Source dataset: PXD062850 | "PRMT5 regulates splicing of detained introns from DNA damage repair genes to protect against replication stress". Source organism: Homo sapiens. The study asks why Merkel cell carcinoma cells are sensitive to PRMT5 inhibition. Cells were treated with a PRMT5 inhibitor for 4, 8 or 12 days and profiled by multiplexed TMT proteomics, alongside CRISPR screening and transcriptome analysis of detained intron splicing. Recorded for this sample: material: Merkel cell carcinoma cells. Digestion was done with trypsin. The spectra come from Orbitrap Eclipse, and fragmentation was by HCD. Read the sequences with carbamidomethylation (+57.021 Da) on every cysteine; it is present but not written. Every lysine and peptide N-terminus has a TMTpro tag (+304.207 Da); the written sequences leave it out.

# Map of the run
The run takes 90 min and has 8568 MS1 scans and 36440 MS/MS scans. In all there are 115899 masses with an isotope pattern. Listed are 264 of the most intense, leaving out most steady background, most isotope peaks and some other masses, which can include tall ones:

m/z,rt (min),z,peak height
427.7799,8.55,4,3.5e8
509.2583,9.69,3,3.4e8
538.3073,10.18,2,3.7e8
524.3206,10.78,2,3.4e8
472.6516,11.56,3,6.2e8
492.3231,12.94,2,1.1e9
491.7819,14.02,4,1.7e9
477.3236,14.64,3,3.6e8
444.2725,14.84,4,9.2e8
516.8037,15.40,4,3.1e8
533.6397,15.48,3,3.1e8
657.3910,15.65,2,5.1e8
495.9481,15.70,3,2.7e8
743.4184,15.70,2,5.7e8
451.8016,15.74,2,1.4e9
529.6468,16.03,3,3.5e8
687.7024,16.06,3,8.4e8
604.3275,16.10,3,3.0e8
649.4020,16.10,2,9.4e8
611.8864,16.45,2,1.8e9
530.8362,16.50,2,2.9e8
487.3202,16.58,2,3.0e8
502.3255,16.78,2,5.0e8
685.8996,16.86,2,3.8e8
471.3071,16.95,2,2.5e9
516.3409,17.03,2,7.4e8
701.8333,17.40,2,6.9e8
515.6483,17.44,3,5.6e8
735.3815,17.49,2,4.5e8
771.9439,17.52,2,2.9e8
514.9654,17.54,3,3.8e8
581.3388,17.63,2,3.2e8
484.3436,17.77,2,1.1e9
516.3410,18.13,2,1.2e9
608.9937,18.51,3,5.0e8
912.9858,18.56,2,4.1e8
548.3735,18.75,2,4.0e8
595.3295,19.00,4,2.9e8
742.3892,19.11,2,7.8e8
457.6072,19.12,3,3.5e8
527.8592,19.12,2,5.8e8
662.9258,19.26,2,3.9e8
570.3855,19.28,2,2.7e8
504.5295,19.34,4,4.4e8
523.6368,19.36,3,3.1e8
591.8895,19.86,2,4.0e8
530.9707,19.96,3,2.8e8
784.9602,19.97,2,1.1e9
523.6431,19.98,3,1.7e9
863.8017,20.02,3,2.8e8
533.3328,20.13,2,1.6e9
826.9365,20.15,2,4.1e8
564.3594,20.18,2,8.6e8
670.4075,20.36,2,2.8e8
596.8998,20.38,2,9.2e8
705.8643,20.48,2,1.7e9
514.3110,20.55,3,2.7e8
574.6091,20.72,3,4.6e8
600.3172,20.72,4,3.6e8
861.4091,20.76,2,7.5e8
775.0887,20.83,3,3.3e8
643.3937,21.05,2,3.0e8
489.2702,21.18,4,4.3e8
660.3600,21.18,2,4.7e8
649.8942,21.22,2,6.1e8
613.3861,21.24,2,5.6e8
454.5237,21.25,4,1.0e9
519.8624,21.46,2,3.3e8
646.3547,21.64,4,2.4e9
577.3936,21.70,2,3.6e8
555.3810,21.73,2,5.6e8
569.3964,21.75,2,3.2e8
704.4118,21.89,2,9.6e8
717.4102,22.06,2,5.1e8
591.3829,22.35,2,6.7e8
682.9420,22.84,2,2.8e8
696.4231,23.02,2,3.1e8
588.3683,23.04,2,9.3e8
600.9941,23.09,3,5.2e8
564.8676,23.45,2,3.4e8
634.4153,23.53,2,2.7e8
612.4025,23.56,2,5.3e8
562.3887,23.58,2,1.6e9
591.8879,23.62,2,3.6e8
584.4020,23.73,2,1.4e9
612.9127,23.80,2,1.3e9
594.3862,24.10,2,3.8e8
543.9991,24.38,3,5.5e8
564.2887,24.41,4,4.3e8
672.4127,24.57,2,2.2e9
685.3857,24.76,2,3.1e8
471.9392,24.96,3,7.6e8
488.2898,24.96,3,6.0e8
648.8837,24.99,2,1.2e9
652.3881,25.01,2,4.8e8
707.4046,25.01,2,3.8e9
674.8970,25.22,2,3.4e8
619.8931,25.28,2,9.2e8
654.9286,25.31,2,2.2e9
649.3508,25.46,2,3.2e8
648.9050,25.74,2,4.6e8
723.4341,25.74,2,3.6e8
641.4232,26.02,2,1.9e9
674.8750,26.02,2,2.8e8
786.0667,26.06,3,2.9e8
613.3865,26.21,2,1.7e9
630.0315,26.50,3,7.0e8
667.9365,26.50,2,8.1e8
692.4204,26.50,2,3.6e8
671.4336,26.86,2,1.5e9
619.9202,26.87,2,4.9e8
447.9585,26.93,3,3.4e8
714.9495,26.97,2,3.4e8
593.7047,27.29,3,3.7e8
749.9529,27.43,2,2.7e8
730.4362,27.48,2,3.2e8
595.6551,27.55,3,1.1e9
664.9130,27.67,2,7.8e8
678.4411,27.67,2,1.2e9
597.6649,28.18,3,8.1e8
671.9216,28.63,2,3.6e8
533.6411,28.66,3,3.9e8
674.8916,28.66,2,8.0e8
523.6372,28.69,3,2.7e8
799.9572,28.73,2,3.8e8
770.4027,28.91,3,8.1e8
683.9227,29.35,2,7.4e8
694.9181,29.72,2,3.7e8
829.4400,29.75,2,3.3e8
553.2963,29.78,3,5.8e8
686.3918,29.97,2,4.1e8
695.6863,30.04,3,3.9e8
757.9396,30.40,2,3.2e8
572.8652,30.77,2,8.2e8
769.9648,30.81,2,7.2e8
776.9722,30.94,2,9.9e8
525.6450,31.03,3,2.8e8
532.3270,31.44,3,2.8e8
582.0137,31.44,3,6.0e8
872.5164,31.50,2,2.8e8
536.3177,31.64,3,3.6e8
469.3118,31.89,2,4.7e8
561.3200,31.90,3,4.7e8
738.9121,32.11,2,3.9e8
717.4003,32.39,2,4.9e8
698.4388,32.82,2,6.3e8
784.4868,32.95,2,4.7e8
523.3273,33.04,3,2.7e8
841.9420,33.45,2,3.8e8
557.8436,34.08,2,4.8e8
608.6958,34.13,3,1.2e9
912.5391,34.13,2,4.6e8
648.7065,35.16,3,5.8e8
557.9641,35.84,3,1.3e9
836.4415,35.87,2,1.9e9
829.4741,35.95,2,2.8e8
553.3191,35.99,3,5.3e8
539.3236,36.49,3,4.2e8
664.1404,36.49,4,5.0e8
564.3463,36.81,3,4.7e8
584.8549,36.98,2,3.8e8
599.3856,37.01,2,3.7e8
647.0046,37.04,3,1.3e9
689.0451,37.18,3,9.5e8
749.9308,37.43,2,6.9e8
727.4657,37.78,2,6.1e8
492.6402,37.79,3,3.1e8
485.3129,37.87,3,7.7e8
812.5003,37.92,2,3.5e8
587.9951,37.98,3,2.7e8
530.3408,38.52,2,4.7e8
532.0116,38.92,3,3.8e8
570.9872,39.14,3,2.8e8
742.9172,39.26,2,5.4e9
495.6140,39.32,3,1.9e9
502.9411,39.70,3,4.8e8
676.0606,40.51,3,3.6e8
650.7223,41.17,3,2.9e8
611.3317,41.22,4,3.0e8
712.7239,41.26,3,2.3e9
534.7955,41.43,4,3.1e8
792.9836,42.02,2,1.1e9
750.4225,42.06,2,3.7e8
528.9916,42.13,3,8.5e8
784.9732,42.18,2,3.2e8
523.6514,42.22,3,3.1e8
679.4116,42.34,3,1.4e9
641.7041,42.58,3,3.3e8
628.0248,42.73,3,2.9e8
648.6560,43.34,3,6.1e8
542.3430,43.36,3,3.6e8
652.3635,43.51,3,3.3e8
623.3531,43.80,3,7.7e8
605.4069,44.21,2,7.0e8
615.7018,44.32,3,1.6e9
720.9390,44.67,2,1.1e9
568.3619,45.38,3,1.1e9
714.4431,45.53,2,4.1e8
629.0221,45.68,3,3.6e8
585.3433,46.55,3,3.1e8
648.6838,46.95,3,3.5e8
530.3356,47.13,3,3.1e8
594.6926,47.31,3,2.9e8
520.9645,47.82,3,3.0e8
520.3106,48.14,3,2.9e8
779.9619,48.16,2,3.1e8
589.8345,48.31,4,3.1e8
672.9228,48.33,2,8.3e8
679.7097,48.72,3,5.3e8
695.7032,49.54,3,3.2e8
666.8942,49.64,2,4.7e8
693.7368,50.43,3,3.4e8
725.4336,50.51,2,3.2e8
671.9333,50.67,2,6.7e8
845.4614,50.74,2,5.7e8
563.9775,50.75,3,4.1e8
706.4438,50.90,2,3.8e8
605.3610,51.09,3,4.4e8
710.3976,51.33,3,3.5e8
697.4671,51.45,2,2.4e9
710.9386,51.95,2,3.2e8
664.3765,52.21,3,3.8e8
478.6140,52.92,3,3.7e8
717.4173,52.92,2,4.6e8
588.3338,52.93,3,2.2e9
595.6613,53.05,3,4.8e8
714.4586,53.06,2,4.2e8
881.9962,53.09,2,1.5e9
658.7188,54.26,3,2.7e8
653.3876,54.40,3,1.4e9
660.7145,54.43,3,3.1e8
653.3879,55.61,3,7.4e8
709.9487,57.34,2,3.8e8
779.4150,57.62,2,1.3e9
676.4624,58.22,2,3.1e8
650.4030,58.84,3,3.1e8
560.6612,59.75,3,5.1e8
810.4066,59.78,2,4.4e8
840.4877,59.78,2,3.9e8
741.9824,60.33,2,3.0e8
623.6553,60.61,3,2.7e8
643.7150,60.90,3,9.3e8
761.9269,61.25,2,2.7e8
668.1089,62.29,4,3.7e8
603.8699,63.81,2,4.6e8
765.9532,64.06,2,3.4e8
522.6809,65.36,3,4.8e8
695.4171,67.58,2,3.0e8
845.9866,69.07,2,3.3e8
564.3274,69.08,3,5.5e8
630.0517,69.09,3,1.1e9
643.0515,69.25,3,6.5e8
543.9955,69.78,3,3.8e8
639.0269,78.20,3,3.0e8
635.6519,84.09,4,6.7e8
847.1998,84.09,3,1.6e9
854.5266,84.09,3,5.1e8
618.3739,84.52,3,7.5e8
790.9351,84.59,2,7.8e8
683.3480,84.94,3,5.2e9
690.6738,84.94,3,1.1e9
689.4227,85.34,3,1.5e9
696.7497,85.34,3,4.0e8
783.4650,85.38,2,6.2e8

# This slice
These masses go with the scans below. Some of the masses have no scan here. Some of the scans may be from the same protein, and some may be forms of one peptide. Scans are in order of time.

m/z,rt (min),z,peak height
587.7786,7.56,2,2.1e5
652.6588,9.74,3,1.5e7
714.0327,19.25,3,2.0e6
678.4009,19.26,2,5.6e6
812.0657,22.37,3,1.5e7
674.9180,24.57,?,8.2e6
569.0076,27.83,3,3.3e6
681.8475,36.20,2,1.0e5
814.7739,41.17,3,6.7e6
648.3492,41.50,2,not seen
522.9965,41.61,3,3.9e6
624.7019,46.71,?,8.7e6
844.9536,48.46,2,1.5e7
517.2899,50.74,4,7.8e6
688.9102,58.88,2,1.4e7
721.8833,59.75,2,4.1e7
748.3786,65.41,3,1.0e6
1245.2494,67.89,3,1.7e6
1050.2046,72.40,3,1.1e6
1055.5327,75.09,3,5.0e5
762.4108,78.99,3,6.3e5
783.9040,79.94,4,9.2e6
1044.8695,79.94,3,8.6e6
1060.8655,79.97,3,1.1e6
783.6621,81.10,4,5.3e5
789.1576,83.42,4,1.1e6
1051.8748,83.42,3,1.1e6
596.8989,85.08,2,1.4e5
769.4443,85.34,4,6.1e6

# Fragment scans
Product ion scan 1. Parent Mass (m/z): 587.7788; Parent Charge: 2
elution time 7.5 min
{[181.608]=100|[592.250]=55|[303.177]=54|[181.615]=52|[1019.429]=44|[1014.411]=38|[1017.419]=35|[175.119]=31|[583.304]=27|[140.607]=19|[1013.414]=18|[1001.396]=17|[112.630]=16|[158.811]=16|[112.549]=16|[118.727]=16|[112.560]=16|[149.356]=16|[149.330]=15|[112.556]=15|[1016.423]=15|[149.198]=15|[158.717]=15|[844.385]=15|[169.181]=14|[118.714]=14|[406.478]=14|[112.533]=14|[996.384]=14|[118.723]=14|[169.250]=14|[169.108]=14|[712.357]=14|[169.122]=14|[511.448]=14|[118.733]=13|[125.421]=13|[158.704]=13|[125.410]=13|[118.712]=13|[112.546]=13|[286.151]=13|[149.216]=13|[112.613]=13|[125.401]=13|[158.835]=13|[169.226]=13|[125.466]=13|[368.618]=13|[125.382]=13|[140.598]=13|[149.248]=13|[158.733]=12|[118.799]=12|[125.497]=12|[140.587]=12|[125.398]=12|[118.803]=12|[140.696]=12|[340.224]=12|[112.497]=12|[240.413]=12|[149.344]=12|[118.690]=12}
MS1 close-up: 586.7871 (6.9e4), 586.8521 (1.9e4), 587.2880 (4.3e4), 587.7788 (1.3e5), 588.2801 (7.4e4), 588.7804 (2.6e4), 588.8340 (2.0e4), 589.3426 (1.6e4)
Fragment ions: -
Candidate sequences: no peptide assigned

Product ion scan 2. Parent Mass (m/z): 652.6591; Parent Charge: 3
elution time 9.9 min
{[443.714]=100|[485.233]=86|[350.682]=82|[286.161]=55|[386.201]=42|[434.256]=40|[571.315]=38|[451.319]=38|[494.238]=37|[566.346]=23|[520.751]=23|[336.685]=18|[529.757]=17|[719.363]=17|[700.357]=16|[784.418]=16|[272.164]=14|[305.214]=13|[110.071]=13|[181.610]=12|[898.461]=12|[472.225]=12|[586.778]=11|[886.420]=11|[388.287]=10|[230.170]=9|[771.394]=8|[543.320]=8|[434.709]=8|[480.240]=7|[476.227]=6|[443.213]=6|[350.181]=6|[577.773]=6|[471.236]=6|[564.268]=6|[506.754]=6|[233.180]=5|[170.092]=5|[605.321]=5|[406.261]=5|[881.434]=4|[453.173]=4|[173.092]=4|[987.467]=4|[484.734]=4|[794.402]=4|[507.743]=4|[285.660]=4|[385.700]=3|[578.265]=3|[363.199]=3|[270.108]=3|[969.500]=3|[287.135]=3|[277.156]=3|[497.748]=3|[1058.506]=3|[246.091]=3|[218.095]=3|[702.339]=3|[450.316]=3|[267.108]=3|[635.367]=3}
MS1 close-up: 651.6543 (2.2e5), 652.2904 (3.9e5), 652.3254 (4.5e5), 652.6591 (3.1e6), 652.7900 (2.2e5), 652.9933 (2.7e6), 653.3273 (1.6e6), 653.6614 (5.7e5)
Fragment ions: 451.319 y_1 +K, 566.346 y_2 +D, 784.418 y_4 +MS, 898.461 y_5 +N, 969.500 y_6 +A, 434.256 b_1 +E, 571.315 b_2 +H, 286.161 b_2++, 700.357 b_3 +E, 350.682 b_3++, 771.394 b_4 +A, 386.201 b_4++, 886.420 b_5 +D, 443.714 b_5++, 987.467 b_6 +T, 494.238 b_6++, 1058.506 b_7 +A, 529.757 b_7++, 586.778 b_8++ +N, 635.367 y_3-H2O, 881.434 y_5-NH3, 277.156 b_2-H2O++, 434.709 b_5-H2O++, 485.233 b_6-H2O++, 520.751 b_7-H2O++, 577.773 b_8-H2O++, 578.265 b_8-NH3++, 406.261 a_1, 543.320 a_2, 173.092 internal-TA, 218.095 internal-NM-CO, 246.091 internal-NM, 267.108 internal-HE, 287.135 internal-TAN, 453.173 internal-HEAD, 110.071 H immonium, 305.214 tag ion
Candidate sequences:
- EHEADTANMSDK, probability 99%

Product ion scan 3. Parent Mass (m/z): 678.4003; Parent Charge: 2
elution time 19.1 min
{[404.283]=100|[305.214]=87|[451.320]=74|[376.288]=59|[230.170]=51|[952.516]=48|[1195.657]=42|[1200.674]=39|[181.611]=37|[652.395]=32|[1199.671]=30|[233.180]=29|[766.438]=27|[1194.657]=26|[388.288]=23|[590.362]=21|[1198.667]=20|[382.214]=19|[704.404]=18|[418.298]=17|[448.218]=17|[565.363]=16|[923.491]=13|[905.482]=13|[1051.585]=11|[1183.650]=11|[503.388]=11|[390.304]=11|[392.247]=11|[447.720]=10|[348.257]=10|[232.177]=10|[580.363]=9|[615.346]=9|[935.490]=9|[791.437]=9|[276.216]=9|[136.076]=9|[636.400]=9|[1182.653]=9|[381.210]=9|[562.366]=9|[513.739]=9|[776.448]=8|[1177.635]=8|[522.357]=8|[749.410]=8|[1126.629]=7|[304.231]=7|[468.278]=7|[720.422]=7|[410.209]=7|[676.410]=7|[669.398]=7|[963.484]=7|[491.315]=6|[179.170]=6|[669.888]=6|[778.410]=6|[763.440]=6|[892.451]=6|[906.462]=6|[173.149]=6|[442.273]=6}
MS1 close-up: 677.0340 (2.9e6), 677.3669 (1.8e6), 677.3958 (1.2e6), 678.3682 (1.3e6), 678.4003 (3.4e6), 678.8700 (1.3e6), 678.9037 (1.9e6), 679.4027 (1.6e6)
Fragment ions: 451.320 y_1 +K, 580.363 y_2 +E, 392.247 b_1 +S, 491.315 b_2 +V, 776.448 b_5 +LGD, 905.482 b_6 +E, 669.398 precursor-H2O++, 669.888 precursor-NH3++, 305.214 tag ion
Candidate sequences:
- SVLGDEK, probability 10%
- SVSPTEK, probability 10%
- SAAELEK, probability 5%

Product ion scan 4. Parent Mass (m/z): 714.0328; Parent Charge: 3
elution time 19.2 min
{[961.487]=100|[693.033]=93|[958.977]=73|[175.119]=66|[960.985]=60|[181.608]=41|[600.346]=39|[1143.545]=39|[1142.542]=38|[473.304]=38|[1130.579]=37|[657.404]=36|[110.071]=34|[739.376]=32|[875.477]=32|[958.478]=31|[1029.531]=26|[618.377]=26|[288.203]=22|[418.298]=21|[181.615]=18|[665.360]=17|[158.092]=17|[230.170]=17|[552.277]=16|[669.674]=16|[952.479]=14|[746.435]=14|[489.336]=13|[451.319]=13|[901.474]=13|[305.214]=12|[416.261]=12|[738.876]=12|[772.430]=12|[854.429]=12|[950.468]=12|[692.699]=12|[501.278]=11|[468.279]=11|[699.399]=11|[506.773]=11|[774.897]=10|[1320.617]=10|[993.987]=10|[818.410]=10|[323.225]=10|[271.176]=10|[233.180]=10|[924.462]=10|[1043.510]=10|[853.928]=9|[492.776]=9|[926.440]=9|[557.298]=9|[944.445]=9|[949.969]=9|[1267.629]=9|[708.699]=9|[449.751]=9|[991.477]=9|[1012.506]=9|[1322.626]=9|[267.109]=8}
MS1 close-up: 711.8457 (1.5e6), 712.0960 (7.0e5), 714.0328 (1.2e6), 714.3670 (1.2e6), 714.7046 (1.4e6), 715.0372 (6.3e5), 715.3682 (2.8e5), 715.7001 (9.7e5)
Fragment ions: 175.119 y_1 +R, 288.203 y_2 +L, 552.277 b_2 +SC, 665.360 b_3 +I, 738.876 b_11++, 158.092 y_1-NH3, 271.176 y_2-NH3, 600.346 y_6-CH4SO, 1142.542 y_12-CH4SO, 692.699 precursor-CH4SO+++, 305.214 tag ion, 1143.545 y_12-CH4SO iso1
Candidate sequences:
- SCILRPGGSEDASAM(ox)LR, probability 90%
Probable co-eluting peptide: IAEQEHTQEDLQQLR (3+), giving 416.261 y_3, 489.336 b_2, 618.377 b_3, 657.404 y_5, 746.435 b_4, 772.430 y_6, 875.477 b_5, 901.474 y_7, 1029.531 y_8, 1130.579 y_9, 1267.629 y_10

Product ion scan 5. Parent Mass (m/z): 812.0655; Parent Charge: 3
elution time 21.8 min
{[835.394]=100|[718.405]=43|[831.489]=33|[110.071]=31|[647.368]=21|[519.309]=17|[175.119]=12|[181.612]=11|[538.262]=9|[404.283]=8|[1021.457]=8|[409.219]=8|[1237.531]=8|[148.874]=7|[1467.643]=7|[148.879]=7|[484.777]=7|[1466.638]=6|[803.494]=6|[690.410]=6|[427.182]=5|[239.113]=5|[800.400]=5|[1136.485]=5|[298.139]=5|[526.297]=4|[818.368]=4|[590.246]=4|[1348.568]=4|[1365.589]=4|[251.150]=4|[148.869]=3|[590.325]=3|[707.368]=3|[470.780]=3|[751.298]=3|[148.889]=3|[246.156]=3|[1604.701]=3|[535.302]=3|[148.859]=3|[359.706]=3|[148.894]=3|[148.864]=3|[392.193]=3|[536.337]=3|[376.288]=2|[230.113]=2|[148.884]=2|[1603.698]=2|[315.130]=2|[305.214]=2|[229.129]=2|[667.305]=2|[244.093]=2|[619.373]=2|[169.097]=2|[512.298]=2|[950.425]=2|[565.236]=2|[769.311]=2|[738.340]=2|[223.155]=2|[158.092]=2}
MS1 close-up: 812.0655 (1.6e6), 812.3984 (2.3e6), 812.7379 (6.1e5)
Fragment ions: 175.119 y_1 +R, 246.156 y_2 +A, 409.219 y_3 +Y, 538.262 y_4 +E, 667.305 y_5 +E, 738.340 y_6 +A, 835.394 y_7 +P, 950.425 y_8 +D, 1021.457 y_9 +A, 1136.485 y_10 +D, 1237.531 y_11 +T, 1365.589 y_12 +Q, 1466.638 y_13 +T, 1603.698 y_14 +H, 404.283 b_1 +V, 519.309 b_2 +D, 647.368 b_3 +Q, 718.405 b_4 +A, 831.489 b_5 +L, 484.777 b_6++ +H, 535.302 b_7++ +T, 707.368 b_10++ +QTD, 800.400 b_12++ +AD, 158.092 y_1-NH3, 229.129 y_2-NH3, 392.193 y_3-NH3, 818.368 y_7-NH3, 1348.568 y_12-NH3, 526.297 b_7-H2O++, 590.325 b_8-H2O++, 376.288 a_1, 619.373 a_3, 690.410 a_4, 803.494 a_5, 169.097 internal-PA, 223.155 internal-LH-CO, 230.113 internal-TQ, 239.113 internal-HT, 244.093 internal-DQ, 251.150 internal-LH, 298.139 internal-PAE, 315.130 internal-DQA, 427.182 internal-PAEE, 590.246 internal-PAEEY, 110.071 H immonium, 305.214 tag ion, 1467.643 y_13 iso1, 1604.701 y_14 iso1
Candidate sequences:
- VDQALHTQTDADPAEEYAR, probability 99%

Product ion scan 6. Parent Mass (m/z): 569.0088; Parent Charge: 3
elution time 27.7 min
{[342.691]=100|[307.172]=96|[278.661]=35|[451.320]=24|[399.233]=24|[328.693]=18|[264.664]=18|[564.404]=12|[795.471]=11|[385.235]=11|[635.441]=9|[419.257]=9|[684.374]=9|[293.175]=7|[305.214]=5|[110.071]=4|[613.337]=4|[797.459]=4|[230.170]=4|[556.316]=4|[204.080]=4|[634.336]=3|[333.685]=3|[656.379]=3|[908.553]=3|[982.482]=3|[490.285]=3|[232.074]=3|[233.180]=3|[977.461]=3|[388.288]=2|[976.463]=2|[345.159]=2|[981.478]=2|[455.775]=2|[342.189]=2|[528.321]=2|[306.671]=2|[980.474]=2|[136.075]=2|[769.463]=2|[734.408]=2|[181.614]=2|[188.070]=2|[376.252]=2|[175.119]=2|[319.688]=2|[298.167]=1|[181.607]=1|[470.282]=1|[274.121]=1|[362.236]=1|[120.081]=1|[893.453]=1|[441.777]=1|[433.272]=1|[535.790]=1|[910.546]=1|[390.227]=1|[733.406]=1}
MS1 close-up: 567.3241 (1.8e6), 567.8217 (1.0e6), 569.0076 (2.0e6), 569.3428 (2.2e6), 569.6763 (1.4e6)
Fragment ions: 451.320 y_1 +K, 564.404 y_2 +L, 635.441 y_3 +A, 795.471 y_4 +C, 908.553 y_5 +I, 362.236 b_1 +G, 419.257 b_2 +G, 556.316 b_3 +H, 278.661 b_3++, 613.337 b_4 +G, 307.172 b_4++, 684.374 b_5 +A, 342.691 b_5++, 797.459 b_6 +L, 399.233 b_6++, 910.546 b_7 +I, 455.775 b_7++, 535.790 b_8++ +C, 298.167 b_4-H2O++, 333.685 b_5-H2O++, 390.227 b_6-H2O++, 528.321 a_3, 656.379 a_5, 769.463 a_6, 204.080 internal-CA-CO, 232.074 internal-CA, 274.121 internal-IC, 345.159 internal-ICA, 110.071 H immonium, 305.214 tag ion
Candidate sequences:
- GGHGALICALK, probability 99%

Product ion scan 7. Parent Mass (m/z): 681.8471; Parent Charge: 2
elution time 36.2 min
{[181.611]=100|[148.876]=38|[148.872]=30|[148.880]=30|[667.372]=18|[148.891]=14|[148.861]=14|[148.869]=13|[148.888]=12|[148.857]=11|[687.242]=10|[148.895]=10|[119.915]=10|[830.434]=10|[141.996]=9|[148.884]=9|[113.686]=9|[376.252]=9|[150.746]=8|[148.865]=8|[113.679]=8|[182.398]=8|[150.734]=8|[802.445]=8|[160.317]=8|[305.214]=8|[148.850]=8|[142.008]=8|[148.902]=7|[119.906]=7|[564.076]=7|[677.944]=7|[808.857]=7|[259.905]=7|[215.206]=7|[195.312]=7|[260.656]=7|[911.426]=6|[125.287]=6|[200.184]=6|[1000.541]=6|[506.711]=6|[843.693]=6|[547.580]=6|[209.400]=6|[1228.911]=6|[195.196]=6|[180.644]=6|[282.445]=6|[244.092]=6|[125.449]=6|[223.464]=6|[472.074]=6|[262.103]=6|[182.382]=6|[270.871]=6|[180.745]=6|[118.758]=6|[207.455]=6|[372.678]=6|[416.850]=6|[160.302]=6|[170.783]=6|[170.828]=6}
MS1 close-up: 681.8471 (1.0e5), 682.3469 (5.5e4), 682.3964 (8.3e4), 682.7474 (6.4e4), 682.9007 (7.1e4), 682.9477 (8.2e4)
Fragment ions: 262.103 y_2 +DQ, 376.252 b_1 +A, 667.372 b_4 +FSG, 830.434 b_5 +Y, 1000.541 b_7 +LG, 244.092 y_2-H2O, 802.445 a_5, 305.214 tag ion
Candidate sequences:
- AFSGYLGTDQ, probability 70%

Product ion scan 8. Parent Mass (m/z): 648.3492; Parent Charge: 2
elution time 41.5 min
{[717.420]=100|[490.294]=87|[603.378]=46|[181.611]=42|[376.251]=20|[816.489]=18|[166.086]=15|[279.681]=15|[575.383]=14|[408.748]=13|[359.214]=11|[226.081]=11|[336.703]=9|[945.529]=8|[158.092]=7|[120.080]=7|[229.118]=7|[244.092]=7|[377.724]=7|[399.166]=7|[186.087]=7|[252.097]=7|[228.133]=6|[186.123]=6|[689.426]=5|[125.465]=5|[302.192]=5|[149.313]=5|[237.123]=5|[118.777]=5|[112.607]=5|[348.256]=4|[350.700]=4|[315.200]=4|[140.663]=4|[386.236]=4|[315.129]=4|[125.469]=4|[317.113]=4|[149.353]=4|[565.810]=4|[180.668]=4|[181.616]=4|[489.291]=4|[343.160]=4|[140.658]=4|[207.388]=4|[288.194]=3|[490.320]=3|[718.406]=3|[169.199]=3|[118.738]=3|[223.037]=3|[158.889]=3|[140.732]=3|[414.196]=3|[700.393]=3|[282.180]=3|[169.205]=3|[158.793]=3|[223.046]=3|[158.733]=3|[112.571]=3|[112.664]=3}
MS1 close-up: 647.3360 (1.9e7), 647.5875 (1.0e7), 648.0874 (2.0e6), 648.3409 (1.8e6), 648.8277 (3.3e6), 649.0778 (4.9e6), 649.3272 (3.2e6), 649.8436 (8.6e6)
Fragment ions: 166.086 y_1 +F, 237.123 y_2 +A, 376.251 b_1 +A, 490.294 b_2 +N, 603.378 b_3 +I, 717.420 b_4 +N, 816.489 b_5 +V, 945.529 b_6 +E, 700.393 b_4-NH3, 348.256 a_1, 575.383 a_3, 689.426 a_4, 158.092 internal-NA-CO, 186.087 internal-NA, 226.081 internal-EN-H2O, 228.133 internal-NI, 229.118 internal-VE, 244.092 internal-EN, 315.129 internal-ENA, 343.160 internal-NVE, 414.196 internal-VENA, 120.080 F immonium
Candidate sequences:
- ANINVENAF, probability 99%

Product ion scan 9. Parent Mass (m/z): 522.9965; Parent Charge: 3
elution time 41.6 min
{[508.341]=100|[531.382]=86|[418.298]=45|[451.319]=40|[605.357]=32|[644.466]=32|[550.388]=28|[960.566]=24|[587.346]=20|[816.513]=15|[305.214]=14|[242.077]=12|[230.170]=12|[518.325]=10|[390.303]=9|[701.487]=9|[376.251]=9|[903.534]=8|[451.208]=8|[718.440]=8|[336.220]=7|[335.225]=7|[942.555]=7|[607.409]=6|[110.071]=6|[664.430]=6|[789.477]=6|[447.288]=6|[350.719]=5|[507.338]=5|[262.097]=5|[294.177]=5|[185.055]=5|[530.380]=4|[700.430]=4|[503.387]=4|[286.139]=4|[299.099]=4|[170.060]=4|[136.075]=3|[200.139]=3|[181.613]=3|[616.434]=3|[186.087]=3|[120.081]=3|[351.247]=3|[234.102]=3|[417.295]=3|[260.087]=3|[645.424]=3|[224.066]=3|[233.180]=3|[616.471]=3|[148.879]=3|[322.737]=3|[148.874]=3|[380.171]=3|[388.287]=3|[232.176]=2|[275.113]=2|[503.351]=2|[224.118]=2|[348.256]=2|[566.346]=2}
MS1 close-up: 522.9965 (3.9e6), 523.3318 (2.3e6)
Fragment ions: 451.319 y_1 +K, 508.341 y_2 +G, 607.409 y_3 +V, 664.430 y_4 +G, 418.298 b_1 +I, 531.382 b_2 +I, 644.466 b_3 +L, 701.487 b_4 +G, 816.513 b_5 +D, 960.566 b_7 +SG, 942.555 b_7-H2O, 390.303 a_1, 503.387 a_2, 616.471 a_3, 242.077 internal-GDS-H2O, 260.087 internal-GDS, 286.139 internal-LGD, 305.214 tag ion
Candidate sequences:
- IILGDSGVGK, probability 45%
- LLIGDSGVGK, probability 45%
- LIIGDSGVGK, probability 10%

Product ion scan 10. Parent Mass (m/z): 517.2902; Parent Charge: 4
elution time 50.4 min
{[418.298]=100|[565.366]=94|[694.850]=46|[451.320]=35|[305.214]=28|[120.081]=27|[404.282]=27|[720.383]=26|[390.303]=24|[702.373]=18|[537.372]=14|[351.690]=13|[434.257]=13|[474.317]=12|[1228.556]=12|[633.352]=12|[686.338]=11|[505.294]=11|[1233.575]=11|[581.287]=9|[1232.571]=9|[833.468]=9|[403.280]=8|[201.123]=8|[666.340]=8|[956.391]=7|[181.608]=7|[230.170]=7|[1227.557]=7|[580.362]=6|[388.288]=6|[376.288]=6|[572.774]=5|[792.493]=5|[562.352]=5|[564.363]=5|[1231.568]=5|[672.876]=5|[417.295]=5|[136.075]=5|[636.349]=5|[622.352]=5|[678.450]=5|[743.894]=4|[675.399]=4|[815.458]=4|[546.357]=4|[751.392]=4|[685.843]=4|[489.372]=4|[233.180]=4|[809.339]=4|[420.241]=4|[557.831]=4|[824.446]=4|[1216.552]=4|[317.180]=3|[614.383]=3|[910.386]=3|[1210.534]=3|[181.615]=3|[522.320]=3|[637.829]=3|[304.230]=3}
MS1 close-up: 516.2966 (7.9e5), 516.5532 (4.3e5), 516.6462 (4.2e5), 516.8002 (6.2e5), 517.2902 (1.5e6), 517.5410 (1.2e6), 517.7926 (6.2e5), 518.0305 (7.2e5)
Fragment ions: 451.320 y_1 +K, 580.362 y_2 +E, 581.287 y_7++, 637.829 y_8++ +L, 666.340 y_9++ +G, 694.850 y_10++ +G, 751.392 y_11++ +I, 418.298 b_1 +L, 565.366 b_2 +F, 678.450 b_3 +I, 792.493 b_5 +GG, 562.352 y_2-H2O, 572.774 y_7-NH3++, 685.843 y_10-H2O++, 686.338 y_10-NH3++, 390.303 a_1, 537.372 a_2, 120.081 F immonium, 305.214 tag ion
Candidate sequences:
- LFIGGLNTETNEK, carrying a sodium ion in place of a proton (+21.982 Da) at an undetermined site, probability 90%

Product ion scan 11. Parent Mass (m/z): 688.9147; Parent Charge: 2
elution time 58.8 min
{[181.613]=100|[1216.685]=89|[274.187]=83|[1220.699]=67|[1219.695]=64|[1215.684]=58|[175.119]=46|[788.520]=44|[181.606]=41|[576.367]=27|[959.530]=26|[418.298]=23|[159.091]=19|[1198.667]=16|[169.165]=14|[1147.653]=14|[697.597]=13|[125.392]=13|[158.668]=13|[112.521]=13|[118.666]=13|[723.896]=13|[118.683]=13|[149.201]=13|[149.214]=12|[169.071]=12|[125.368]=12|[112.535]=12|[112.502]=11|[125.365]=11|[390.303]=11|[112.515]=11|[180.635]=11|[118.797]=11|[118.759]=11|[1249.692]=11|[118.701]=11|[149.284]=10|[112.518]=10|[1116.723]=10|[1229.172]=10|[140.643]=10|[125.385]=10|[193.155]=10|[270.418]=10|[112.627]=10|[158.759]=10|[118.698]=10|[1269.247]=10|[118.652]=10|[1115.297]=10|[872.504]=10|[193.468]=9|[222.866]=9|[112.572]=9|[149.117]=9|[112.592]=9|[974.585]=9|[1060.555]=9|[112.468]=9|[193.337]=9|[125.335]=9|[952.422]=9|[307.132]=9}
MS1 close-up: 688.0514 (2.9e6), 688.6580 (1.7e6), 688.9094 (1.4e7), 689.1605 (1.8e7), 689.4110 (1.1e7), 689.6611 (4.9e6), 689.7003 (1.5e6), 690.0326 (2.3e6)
Fragment ions: 175.119 y_1 +R, 274.187 y_2 +V, 872.504 y_7, 959.530 y_8 +S, 418.298 b_1 +L, 576.367 b_3 +SA, 788.520 b_5 +LV, 390.303 a_1, 159.091 W immonium
Candidate sequences:
- LSALVWEVR, probability 99%

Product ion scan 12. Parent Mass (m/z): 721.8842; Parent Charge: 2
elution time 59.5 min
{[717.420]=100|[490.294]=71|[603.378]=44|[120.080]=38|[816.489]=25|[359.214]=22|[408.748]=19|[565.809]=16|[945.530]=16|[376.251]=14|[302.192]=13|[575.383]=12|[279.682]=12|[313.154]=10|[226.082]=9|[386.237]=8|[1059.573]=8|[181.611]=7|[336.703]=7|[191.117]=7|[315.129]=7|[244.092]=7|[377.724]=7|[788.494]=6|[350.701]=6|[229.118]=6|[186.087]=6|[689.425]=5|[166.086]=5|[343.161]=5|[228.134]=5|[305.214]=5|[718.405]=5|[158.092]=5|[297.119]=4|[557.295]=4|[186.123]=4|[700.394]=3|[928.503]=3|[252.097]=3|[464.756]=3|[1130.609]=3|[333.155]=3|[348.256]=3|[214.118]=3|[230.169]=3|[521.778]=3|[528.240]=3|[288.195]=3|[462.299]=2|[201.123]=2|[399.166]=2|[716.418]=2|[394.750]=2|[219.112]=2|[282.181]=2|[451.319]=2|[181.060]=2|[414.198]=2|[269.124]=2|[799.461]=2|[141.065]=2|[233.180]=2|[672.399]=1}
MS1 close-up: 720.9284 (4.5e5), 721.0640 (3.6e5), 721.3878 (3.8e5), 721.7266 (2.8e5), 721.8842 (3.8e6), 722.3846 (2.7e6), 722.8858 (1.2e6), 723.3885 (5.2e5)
Relative to scan 8, this peptide measures about 147.07 Da heavier. Shared peaks include that scan's b_1, b_2, b_3, b_4, b_5, b_6 and y_1.
Fragment ions: 166.086 y_1 +F, 313.154 y_2 +F, 376.251 b_1 +A, 490.294 b_2 +N, 603.378 b_3 +I, 717.420 b_4 +N, 816.489 b_5 +V, 945.530 b_6 +E, 1059.573 b_7 +N, 1130.609 b_8 +A, 700.394 b_4-NH3, 799.461 b_5-NH3, 928.503 b_6-NH3, 348.256 a_1, 462.299 a_2, 575.383 a_3, 689.425 a_4, 788.494 a_5, 158.092 internal-NA-CO, 186.087 internal-NA, 186.123 internal-NV-CO, 191.117 internal-AF-CO, 201.123 internal-VE-CO, 214.118 internal-NV, 219.112 internal-AF, 226.082 internal-EN-H2O, 228.134 internal-NI, 229.118 internal-VE, 244.092 internal-EN, 297.119 internal-ENA-H2O, 315.129 internal-ENA, 333.155 internal-NAF, 343.161 internal-NVE, 414.198 internal-VENA, 120.080 F immonium, 305.214 tag ion
Candidate sequences:
- ANINVENAFF, probability 99%

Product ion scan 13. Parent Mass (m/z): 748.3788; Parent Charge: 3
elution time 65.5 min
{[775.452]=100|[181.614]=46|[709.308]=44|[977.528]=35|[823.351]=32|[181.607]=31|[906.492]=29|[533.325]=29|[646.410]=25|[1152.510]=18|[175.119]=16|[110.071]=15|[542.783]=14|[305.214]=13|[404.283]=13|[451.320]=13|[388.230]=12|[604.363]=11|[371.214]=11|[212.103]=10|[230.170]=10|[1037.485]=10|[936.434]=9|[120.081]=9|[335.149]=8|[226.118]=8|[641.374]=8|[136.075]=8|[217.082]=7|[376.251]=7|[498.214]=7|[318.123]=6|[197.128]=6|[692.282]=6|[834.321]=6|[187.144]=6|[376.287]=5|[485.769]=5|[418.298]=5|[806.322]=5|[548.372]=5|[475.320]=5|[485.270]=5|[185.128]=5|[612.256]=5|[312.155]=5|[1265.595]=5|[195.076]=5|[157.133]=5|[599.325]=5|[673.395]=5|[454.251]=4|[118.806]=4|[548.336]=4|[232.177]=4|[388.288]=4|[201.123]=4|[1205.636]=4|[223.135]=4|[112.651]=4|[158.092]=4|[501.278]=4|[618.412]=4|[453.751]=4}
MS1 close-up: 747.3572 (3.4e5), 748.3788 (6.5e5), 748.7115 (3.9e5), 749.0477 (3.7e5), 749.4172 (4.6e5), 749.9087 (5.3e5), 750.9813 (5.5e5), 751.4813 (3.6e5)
Fragment ions: -
Candidate sequences: none found
Part of the spectrum fits: VELEMAIDTLNPNYCR (3+), giving 175.119 y_1, 335.149 y_2, 498.214 y_3, 533.325 b_2, 612.256 y_4, 646.410 b_3, 709.308 y_5, 775.452 b_4, 823.351 y_6, 906.492 b_5, 936.434 y_7, 977.528 b_6, 1037.485 y_8, 1152.510 y_9, 1205.636 b_8, 1265.595 y_10

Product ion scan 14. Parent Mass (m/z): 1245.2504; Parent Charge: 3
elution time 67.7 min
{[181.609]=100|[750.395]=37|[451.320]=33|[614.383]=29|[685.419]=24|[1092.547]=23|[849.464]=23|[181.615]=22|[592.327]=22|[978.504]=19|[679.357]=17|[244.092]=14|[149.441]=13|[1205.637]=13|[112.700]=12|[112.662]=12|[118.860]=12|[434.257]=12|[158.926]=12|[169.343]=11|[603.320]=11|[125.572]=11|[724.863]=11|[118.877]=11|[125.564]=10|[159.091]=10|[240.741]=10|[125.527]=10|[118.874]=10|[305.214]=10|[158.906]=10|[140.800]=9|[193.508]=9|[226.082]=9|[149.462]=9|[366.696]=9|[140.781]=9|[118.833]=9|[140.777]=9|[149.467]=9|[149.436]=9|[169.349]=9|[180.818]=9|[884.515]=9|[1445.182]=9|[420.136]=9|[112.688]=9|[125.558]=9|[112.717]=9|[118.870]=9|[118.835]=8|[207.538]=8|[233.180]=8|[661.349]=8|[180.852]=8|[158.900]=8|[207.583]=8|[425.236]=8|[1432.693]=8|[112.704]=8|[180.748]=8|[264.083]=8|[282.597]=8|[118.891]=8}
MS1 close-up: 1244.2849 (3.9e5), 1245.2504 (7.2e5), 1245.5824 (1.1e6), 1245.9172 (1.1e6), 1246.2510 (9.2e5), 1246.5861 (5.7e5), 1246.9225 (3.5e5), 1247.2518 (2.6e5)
Fragment ions: 451.320 y_1 +K, 614.383 y_2 +Y, 685.419 y_3 +A, 884.515 y_5 +AQ, 434.257 b_1 +E, 592.327 b_3 +GT, 679.357 b_4 +S, 750.395 b_5 +A, 849.464 b_6 +V, 978.504 b_7 +E, 1092.547 b_8 +N, 1205.637 b_9 +L, 661.349 b_4-H2O, 420.136 internal-MQC, 159.091 W immonium, 305.214 tag ion
Candidate sequences:
- EGTSAVENLNEMQCMWFQTECAQAYK, probability 90%

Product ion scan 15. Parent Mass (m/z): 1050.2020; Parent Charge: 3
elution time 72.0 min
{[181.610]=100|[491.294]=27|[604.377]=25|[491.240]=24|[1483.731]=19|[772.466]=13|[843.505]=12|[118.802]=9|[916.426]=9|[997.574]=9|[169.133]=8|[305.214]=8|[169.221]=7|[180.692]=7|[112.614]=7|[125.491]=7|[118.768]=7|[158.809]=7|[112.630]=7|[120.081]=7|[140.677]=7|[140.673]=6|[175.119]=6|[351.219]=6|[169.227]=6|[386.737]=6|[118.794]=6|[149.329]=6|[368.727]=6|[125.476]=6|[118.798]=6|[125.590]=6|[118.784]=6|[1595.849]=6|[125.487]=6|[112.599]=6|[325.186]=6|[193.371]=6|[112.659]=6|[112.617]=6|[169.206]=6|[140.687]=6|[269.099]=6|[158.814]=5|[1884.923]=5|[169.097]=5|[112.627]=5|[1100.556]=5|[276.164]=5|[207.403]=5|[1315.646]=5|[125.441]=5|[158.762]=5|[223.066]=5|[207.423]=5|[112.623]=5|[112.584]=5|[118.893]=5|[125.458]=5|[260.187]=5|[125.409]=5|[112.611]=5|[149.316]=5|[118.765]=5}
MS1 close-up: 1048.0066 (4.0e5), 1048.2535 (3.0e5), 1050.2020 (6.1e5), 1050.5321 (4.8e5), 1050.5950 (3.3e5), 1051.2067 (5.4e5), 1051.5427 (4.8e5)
Fragment ions: 175.119 y_1 +R, 491.240 y_4 +CGV, 491.294 b_1 +W, 604.377 b_2 +L, 772.466 b_4 +PA, 843.505 b_5 +A, 916.426 y_9-CH4SO, 1100.556 y_11-CH4SO, 1315.646 y_14-CH4SO, 1483.731 y_16-CH4SO, 997.574 b_7-H2O, 325.186 internal-PVQ, 120.081 F immonium, 305.214 tag ion
Candidate sequences:
- WLPAAATFPVQDPASGAALGM(ox)VADCGVR, probability 60%

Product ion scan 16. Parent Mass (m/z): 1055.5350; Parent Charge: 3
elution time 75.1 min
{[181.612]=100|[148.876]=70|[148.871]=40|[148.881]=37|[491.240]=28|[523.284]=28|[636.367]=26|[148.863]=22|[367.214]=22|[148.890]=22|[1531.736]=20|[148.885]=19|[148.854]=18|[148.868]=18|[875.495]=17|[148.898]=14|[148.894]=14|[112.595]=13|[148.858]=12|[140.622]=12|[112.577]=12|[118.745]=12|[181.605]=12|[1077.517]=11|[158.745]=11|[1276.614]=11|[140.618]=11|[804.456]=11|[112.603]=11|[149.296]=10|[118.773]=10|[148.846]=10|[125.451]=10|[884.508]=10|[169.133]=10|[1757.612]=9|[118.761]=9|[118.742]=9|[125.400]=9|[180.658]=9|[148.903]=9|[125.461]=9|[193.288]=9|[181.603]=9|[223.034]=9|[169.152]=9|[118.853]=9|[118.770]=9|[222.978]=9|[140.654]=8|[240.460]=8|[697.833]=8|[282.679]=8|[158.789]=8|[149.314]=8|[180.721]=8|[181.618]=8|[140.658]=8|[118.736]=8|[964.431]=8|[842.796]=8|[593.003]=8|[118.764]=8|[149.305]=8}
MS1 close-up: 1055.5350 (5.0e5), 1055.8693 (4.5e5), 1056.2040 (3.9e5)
Fragment ions: 491.240 y_4, 964.431 y_9, 1077.517 y_10 +L, 1276.614 y_13 +GAA, 1531.736 y_16 +PAS, 523.284 b_1 +W(diox), 636.367 b_2 +L, 804.456 b_4 +PA, 875.495 b_5 +A
Candidate sequences:
- W(diox)LPAAATFPVQDPASGAALGMVADCGVR, probability 40%

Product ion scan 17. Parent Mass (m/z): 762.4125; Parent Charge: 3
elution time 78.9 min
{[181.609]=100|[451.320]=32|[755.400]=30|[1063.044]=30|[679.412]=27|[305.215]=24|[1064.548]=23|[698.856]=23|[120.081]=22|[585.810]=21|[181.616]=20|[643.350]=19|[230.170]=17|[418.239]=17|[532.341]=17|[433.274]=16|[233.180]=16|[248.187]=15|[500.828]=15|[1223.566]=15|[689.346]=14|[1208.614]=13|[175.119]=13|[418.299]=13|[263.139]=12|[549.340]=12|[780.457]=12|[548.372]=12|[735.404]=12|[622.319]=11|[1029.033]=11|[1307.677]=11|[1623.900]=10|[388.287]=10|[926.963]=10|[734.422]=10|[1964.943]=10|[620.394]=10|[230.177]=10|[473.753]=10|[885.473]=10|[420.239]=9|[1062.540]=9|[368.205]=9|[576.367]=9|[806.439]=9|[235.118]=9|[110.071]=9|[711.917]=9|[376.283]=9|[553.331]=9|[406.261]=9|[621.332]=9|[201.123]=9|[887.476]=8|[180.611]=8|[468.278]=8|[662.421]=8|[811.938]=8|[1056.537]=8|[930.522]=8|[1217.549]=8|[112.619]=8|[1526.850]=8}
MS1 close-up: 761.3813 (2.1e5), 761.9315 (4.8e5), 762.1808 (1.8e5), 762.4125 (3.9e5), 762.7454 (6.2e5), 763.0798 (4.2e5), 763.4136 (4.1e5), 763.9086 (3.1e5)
Fragment ions: 451.320 y_1 +K, 930.522 y_5, 1208.614 y_7 +YD, 1307.677 y_8 +V, 433.274 b_2 +GA, 621.332 b_4 +MG, 734.422 b_5 +I, 305.215 tag ion
Candidate sequences:
- GAMGIMLVYDITNEK plus a sodium ion in place of a proton (+21.982 Da), site not determined, probability 40%

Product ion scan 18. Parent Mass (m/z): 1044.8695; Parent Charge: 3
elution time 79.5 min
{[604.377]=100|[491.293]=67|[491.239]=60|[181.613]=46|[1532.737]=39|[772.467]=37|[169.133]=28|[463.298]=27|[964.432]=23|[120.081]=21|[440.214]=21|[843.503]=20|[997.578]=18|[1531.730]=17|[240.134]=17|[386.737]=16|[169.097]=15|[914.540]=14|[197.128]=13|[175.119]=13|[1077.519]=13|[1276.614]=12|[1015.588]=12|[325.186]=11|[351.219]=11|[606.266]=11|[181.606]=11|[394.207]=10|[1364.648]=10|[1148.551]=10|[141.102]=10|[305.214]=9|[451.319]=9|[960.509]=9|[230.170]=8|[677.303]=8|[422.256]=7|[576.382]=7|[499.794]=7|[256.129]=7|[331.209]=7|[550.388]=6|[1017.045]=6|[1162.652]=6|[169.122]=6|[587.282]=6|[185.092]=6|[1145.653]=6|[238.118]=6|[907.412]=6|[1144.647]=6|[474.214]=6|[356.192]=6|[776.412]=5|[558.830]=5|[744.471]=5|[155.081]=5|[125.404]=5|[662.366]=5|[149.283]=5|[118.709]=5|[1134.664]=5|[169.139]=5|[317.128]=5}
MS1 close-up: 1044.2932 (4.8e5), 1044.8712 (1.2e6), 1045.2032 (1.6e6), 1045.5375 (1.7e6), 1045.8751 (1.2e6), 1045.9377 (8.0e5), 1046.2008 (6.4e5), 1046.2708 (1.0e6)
Fragment ions: 175.119 y_1 +R, 331.209 y_3 +GV, 491.239 y_4 +C, 606.266 y_5 +D, 677.303 y_6 +A, 907.412 y_8 +MV, 964.432 y_9 +G, 1077.519 y_10 +L, 1148.551 y_11 +A, 1276.614 y_13 +GA, 1531.730 y_16 +PAS, 491.293 b_1 +W, 604.377 b_2 +L, 772.467 b_4 +PA, 843.503 b_5 +A, 914.540 b_6 +A, 1015.588 b_7 +T, 1162.652 b_8 +F, 474.214 y_4-NH3, 997.578 b_7-H2O, 1144.647 b_8-H2O, 463.298 a_1, 576.382 a_2, 744.471 a_4, 1134.664 a_8, 141.102 internal-PA-CO, 169.097 internal-PA, 169.133 internal-PV-CO, 197.128 internal-PV, 238.118 internal-PAS-H2O, 240.134 internal-PAA, 256.129 internal-PAS, 317.128 internal-CGV, 325.186 internal-PVQ, 440.214 internal-PVQD, 120.081 F immonium, 305.214 tag ion, 1145.653 b_8-H2O iso1
Candidate sequences:
- WLPAAATFPVQDPASGAALGMVADCGVR, probability 99%

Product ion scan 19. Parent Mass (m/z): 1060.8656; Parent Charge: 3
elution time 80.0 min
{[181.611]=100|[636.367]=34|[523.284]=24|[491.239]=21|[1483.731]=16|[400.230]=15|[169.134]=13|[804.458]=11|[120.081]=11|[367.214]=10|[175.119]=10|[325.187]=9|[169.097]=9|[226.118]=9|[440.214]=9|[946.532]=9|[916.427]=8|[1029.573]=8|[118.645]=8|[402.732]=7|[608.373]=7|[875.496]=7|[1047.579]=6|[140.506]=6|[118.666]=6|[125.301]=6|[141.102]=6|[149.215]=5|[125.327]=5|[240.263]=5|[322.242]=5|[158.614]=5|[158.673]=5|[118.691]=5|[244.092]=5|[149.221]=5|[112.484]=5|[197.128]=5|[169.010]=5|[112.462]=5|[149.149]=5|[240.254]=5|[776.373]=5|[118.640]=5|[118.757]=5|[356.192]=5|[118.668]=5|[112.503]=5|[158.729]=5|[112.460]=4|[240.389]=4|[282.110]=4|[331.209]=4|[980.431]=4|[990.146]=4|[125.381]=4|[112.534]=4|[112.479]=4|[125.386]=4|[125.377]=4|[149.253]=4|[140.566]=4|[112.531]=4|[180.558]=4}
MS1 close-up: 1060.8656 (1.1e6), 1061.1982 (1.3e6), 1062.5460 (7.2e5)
Fragment ions: 175.119 y_1 +R, 331.209 y_3 +GV, 491.239 y_4 +C, 776.373 y_7 +VAD, 980.431 y_9 +GM(ox), 523.284 b_1 +W(diox), 636.367 b_2 +L, 804.458 b_4 +PA, 875.496 b_5 +A, 946.532 b_6 +A, 1047.579 b_7 +T, 916.427 y_9-CH4SO, 1483.731 y_16-CH4SO, 1029.573 b_7-H2O, 608.373 a_2, 325.187 internal-PVQ, 440.214 internal-PVQD, 120.081 F immonium
Candidate sequences:
- W(diox)LPAAATFPVQDPASGAALGM(ox)VADCGVR, probability 40%

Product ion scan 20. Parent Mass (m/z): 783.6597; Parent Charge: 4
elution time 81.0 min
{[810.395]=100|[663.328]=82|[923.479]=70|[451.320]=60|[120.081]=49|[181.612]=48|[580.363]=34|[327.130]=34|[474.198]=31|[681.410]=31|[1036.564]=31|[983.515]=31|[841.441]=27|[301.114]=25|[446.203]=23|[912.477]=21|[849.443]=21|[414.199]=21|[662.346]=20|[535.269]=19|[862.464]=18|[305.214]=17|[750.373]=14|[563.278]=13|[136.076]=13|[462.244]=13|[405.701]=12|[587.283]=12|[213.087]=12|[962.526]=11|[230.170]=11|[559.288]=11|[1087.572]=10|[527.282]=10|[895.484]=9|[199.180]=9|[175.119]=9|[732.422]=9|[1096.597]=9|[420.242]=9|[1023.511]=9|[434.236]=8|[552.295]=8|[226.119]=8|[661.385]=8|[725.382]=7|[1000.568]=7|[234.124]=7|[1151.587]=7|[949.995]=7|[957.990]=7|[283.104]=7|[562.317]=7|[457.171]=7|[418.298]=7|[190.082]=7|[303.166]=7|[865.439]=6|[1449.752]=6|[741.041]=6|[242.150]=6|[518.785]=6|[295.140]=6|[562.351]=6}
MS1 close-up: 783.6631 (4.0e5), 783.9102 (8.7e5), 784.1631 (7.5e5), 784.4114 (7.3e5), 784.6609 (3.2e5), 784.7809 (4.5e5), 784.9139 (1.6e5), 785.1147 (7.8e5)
Fragment ions: 451.320 y_1 +K, 580.363 y_2 +E, 681.410 y_3 +T, 841.441 y_4 +C, 912.477 y_5 +A, 983.515 y_6 +A, 1096.597 y_7 +I, 420.242 b_1 +D, 535.269 b_2 +D, 663.328 b_3 +Q, 810.395 b_4 +F, 923.479 b_5 +L, 1036.564 b_6 +L, 1151.587 b_7 +D, 1449.752 b_10 +GQL, 562.351 y_2-H2O, 895.484 a_5, 213.087 internal-PD, 242.150 internal-QL, 301.114 internal-DGQ, 327.130 internal-PDN, 414.199 internal-LDGQ, 474.198 internal-PDNF, 587.283 internal-PDNFI, 120.081 F immonium, 305.214 tag ion
Candidate sequences:
- DDQFLLDGQLLPDNFIAACTEK, probability 99%

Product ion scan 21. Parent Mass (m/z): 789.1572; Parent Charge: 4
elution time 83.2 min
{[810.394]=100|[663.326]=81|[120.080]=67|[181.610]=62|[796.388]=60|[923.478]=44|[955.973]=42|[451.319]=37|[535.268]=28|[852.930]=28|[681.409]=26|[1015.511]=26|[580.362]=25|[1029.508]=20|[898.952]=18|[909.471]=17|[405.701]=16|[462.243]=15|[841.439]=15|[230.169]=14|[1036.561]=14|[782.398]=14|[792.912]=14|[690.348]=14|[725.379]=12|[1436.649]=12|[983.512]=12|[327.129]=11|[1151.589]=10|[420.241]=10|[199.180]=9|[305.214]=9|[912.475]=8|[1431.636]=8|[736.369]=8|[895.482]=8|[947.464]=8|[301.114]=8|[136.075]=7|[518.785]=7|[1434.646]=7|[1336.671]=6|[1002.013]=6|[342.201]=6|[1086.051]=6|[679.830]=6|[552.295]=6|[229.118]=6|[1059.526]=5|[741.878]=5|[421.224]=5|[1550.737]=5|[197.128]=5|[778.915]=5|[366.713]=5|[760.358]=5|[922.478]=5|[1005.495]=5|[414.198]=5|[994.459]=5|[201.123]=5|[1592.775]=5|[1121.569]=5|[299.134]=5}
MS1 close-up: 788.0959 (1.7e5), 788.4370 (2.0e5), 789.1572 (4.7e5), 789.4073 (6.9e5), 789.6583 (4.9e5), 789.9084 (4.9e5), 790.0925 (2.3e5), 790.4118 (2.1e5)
Against scan 20, the neutral mass is about 21.99 Da heavier. Shared peaks include scan 20's b_6, b_7, y_1, y_2, y_3, y_4, y_5 and y_6.
Fragment ions: 451.319 y_1 +K, 580.362 y_2 +E, 681.409 y_3 +T, 841.439 y_4 +C, 421.224 y_4++, 912.475 y_5 +A, 983.512 y_6 +A, 796.388 y_11++, 852.930 y_12++ +L, 909.471 y_13++ +L, 1002.013 y_15++ +GQ, 1059.526 y_16++ +D, 420.241 b_1 +D, 535.268 b_2 +D, 663.326 b_3 +Q, 810.394 b_4 +F, 923.478 b_5 +L, 1036.561 b_6 +L, 1151.589 b_7 +D, 1336.671 b_9 +GQ, 782.398 a_4, 895.482 a_5, 201.123 internal-LD-CO, 229.118 internal-LD, 301.114 internal-DGQ, 342.201 internal-LLD, 414.198 internal-LDGQ, 120.080 F immonium, 305.214 tag ion
Candidate sequences:
- DDQFLLDGQLLPDNFIAACTEK + a sodium ion in place of a proton (+21.982 Da) (site open), probability 90%

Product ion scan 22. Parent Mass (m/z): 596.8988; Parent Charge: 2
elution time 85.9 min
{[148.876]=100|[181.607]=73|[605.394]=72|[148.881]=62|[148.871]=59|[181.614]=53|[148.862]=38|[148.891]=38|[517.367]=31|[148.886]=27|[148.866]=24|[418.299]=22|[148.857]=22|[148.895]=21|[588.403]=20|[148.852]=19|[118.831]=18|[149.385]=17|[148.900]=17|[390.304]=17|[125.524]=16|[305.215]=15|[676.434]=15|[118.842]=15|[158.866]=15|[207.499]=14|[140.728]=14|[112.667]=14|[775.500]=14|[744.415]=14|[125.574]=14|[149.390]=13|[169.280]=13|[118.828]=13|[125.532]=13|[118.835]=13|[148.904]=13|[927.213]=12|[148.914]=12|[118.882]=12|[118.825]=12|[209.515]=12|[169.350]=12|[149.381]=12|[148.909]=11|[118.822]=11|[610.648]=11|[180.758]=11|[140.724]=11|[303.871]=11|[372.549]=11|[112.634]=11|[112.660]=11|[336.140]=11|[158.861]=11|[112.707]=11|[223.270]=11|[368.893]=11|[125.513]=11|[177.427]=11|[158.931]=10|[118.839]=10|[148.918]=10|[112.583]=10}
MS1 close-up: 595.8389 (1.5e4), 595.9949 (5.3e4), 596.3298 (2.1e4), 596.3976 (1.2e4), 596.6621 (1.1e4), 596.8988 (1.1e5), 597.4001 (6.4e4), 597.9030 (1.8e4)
Fragment ions: -
Candidate sequences: unidentified

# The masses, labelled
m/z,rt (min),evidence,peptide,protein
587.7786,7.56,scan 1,unknown,-
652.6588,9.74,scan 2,EHEADTANMSDK,NAA15
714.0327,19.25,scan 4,SCILRPGGSEDASAM(ox)LR,THOP1
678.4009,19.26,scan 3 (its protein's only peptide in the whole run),SVLGDEK (only a guess),"CIT, if the peptide is right (rests on one peptide)"
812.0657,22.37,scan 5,VDQALHTQTDADPAEEYAR,THOP1
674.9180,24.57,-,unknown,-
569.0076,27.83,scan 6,GGHGALICALK,ESD
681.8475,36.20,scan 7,AFSGYLGTDQ (uncertain),"ESD, if the peptide is right"
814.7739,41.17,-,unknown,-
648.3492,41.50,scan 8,ANINVENAF,RAB8A
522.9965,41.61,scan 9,IILGDSGVGK (I or L uncertain),RAB8A (or a close relative)
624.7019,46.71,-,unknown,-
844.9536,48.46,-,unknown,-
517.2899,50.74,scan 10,LFIGGLNTETNEK + a sodium ion in place of a proton (+21.982 Da) (site open),RBMX (or a close relative)
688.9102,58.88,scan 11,LSALVWEVR,BRWD1
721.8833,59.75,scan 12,ANINVENAFF,RAB8A
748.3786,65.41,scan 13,unknown,-
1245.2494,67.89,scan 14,EGTSAVENLNEMQCMWFQTECAQAYK,NAA15
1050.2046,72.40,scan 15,WLPAAATFPVQDPASGAALGM(ox)VADCGVR (uncertain),"ALDH5A1, if the peptide is right"
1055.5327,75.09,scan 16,W(diox)LPAAATFPVQDPASGAALGMVADCGVR (only a guess),"ALDH5A1, if the peptide is right"
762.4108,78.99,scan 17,"GAMGIMLVYDITNEK and a sodium ion in place of a proton (+21.982 Da), position not fixed by the fragments (only a guess)","RAB8A (or a close relative), if the peptide is right"
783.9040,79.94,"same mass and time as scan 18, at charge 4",WLPAAATFPVQDPASGAALGMVADCGVR,ALDH5A1
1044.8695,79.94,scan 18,WLPAAATFPVQDPASGAALGMVADCGVR,ALDH5A1
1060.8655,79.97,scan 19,W(diox)LPAAATFPVQDPASGAALGM(ox)VADCGVR (only a guess),"ALDH5A1, if the peptide is right"
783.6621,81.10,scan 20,DDQFLLDGQLLPDNFIAACTEK,ESD
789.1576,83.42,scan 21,DDQFLLDGQLLPDNFIAACTEK + a sodium ion in place of a proton (+21.982 Da) (site open),ESD
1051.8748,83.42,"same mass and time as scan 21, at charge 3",DDQFLLDGQLLPDNFIAACTEK with a sodium ion in place of a proton (+21.982 Da); the site is not settled,ESD
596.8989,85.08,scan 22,unknown,-
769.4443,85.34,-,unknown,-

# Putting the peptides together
- Scans 2 and 14: 2 peptides of N-alpha-acetyltransferase 15, NatA auxiliary subunit (NAA15, Q9BXJ9). These scans cover residues 471-496 and 579-590 of its 866 residues.
- Scans 4 and 5: 2 peptides of Thimet oligopeptidase (THOP1, P52888). These scans cover residues 560-578 and 643-659 of its 689 residues.
- Scans 6, 20 and 21: 2 peptides of S-formylglutathione hydrolase (ESD, P10768). These scans cover residues 151-161 and 225-246 of its 282 residues. Scan 7 may belong here too.
- Scans 8, 9 and 12: 3 peptides of Ras-related protein Rab-8A (RAB8A, P61006). These scans cover residues 12-21 and 154-163 of its 207 residues. 1 of the peptides could also come from a close relative. Scan 17 may belong here too.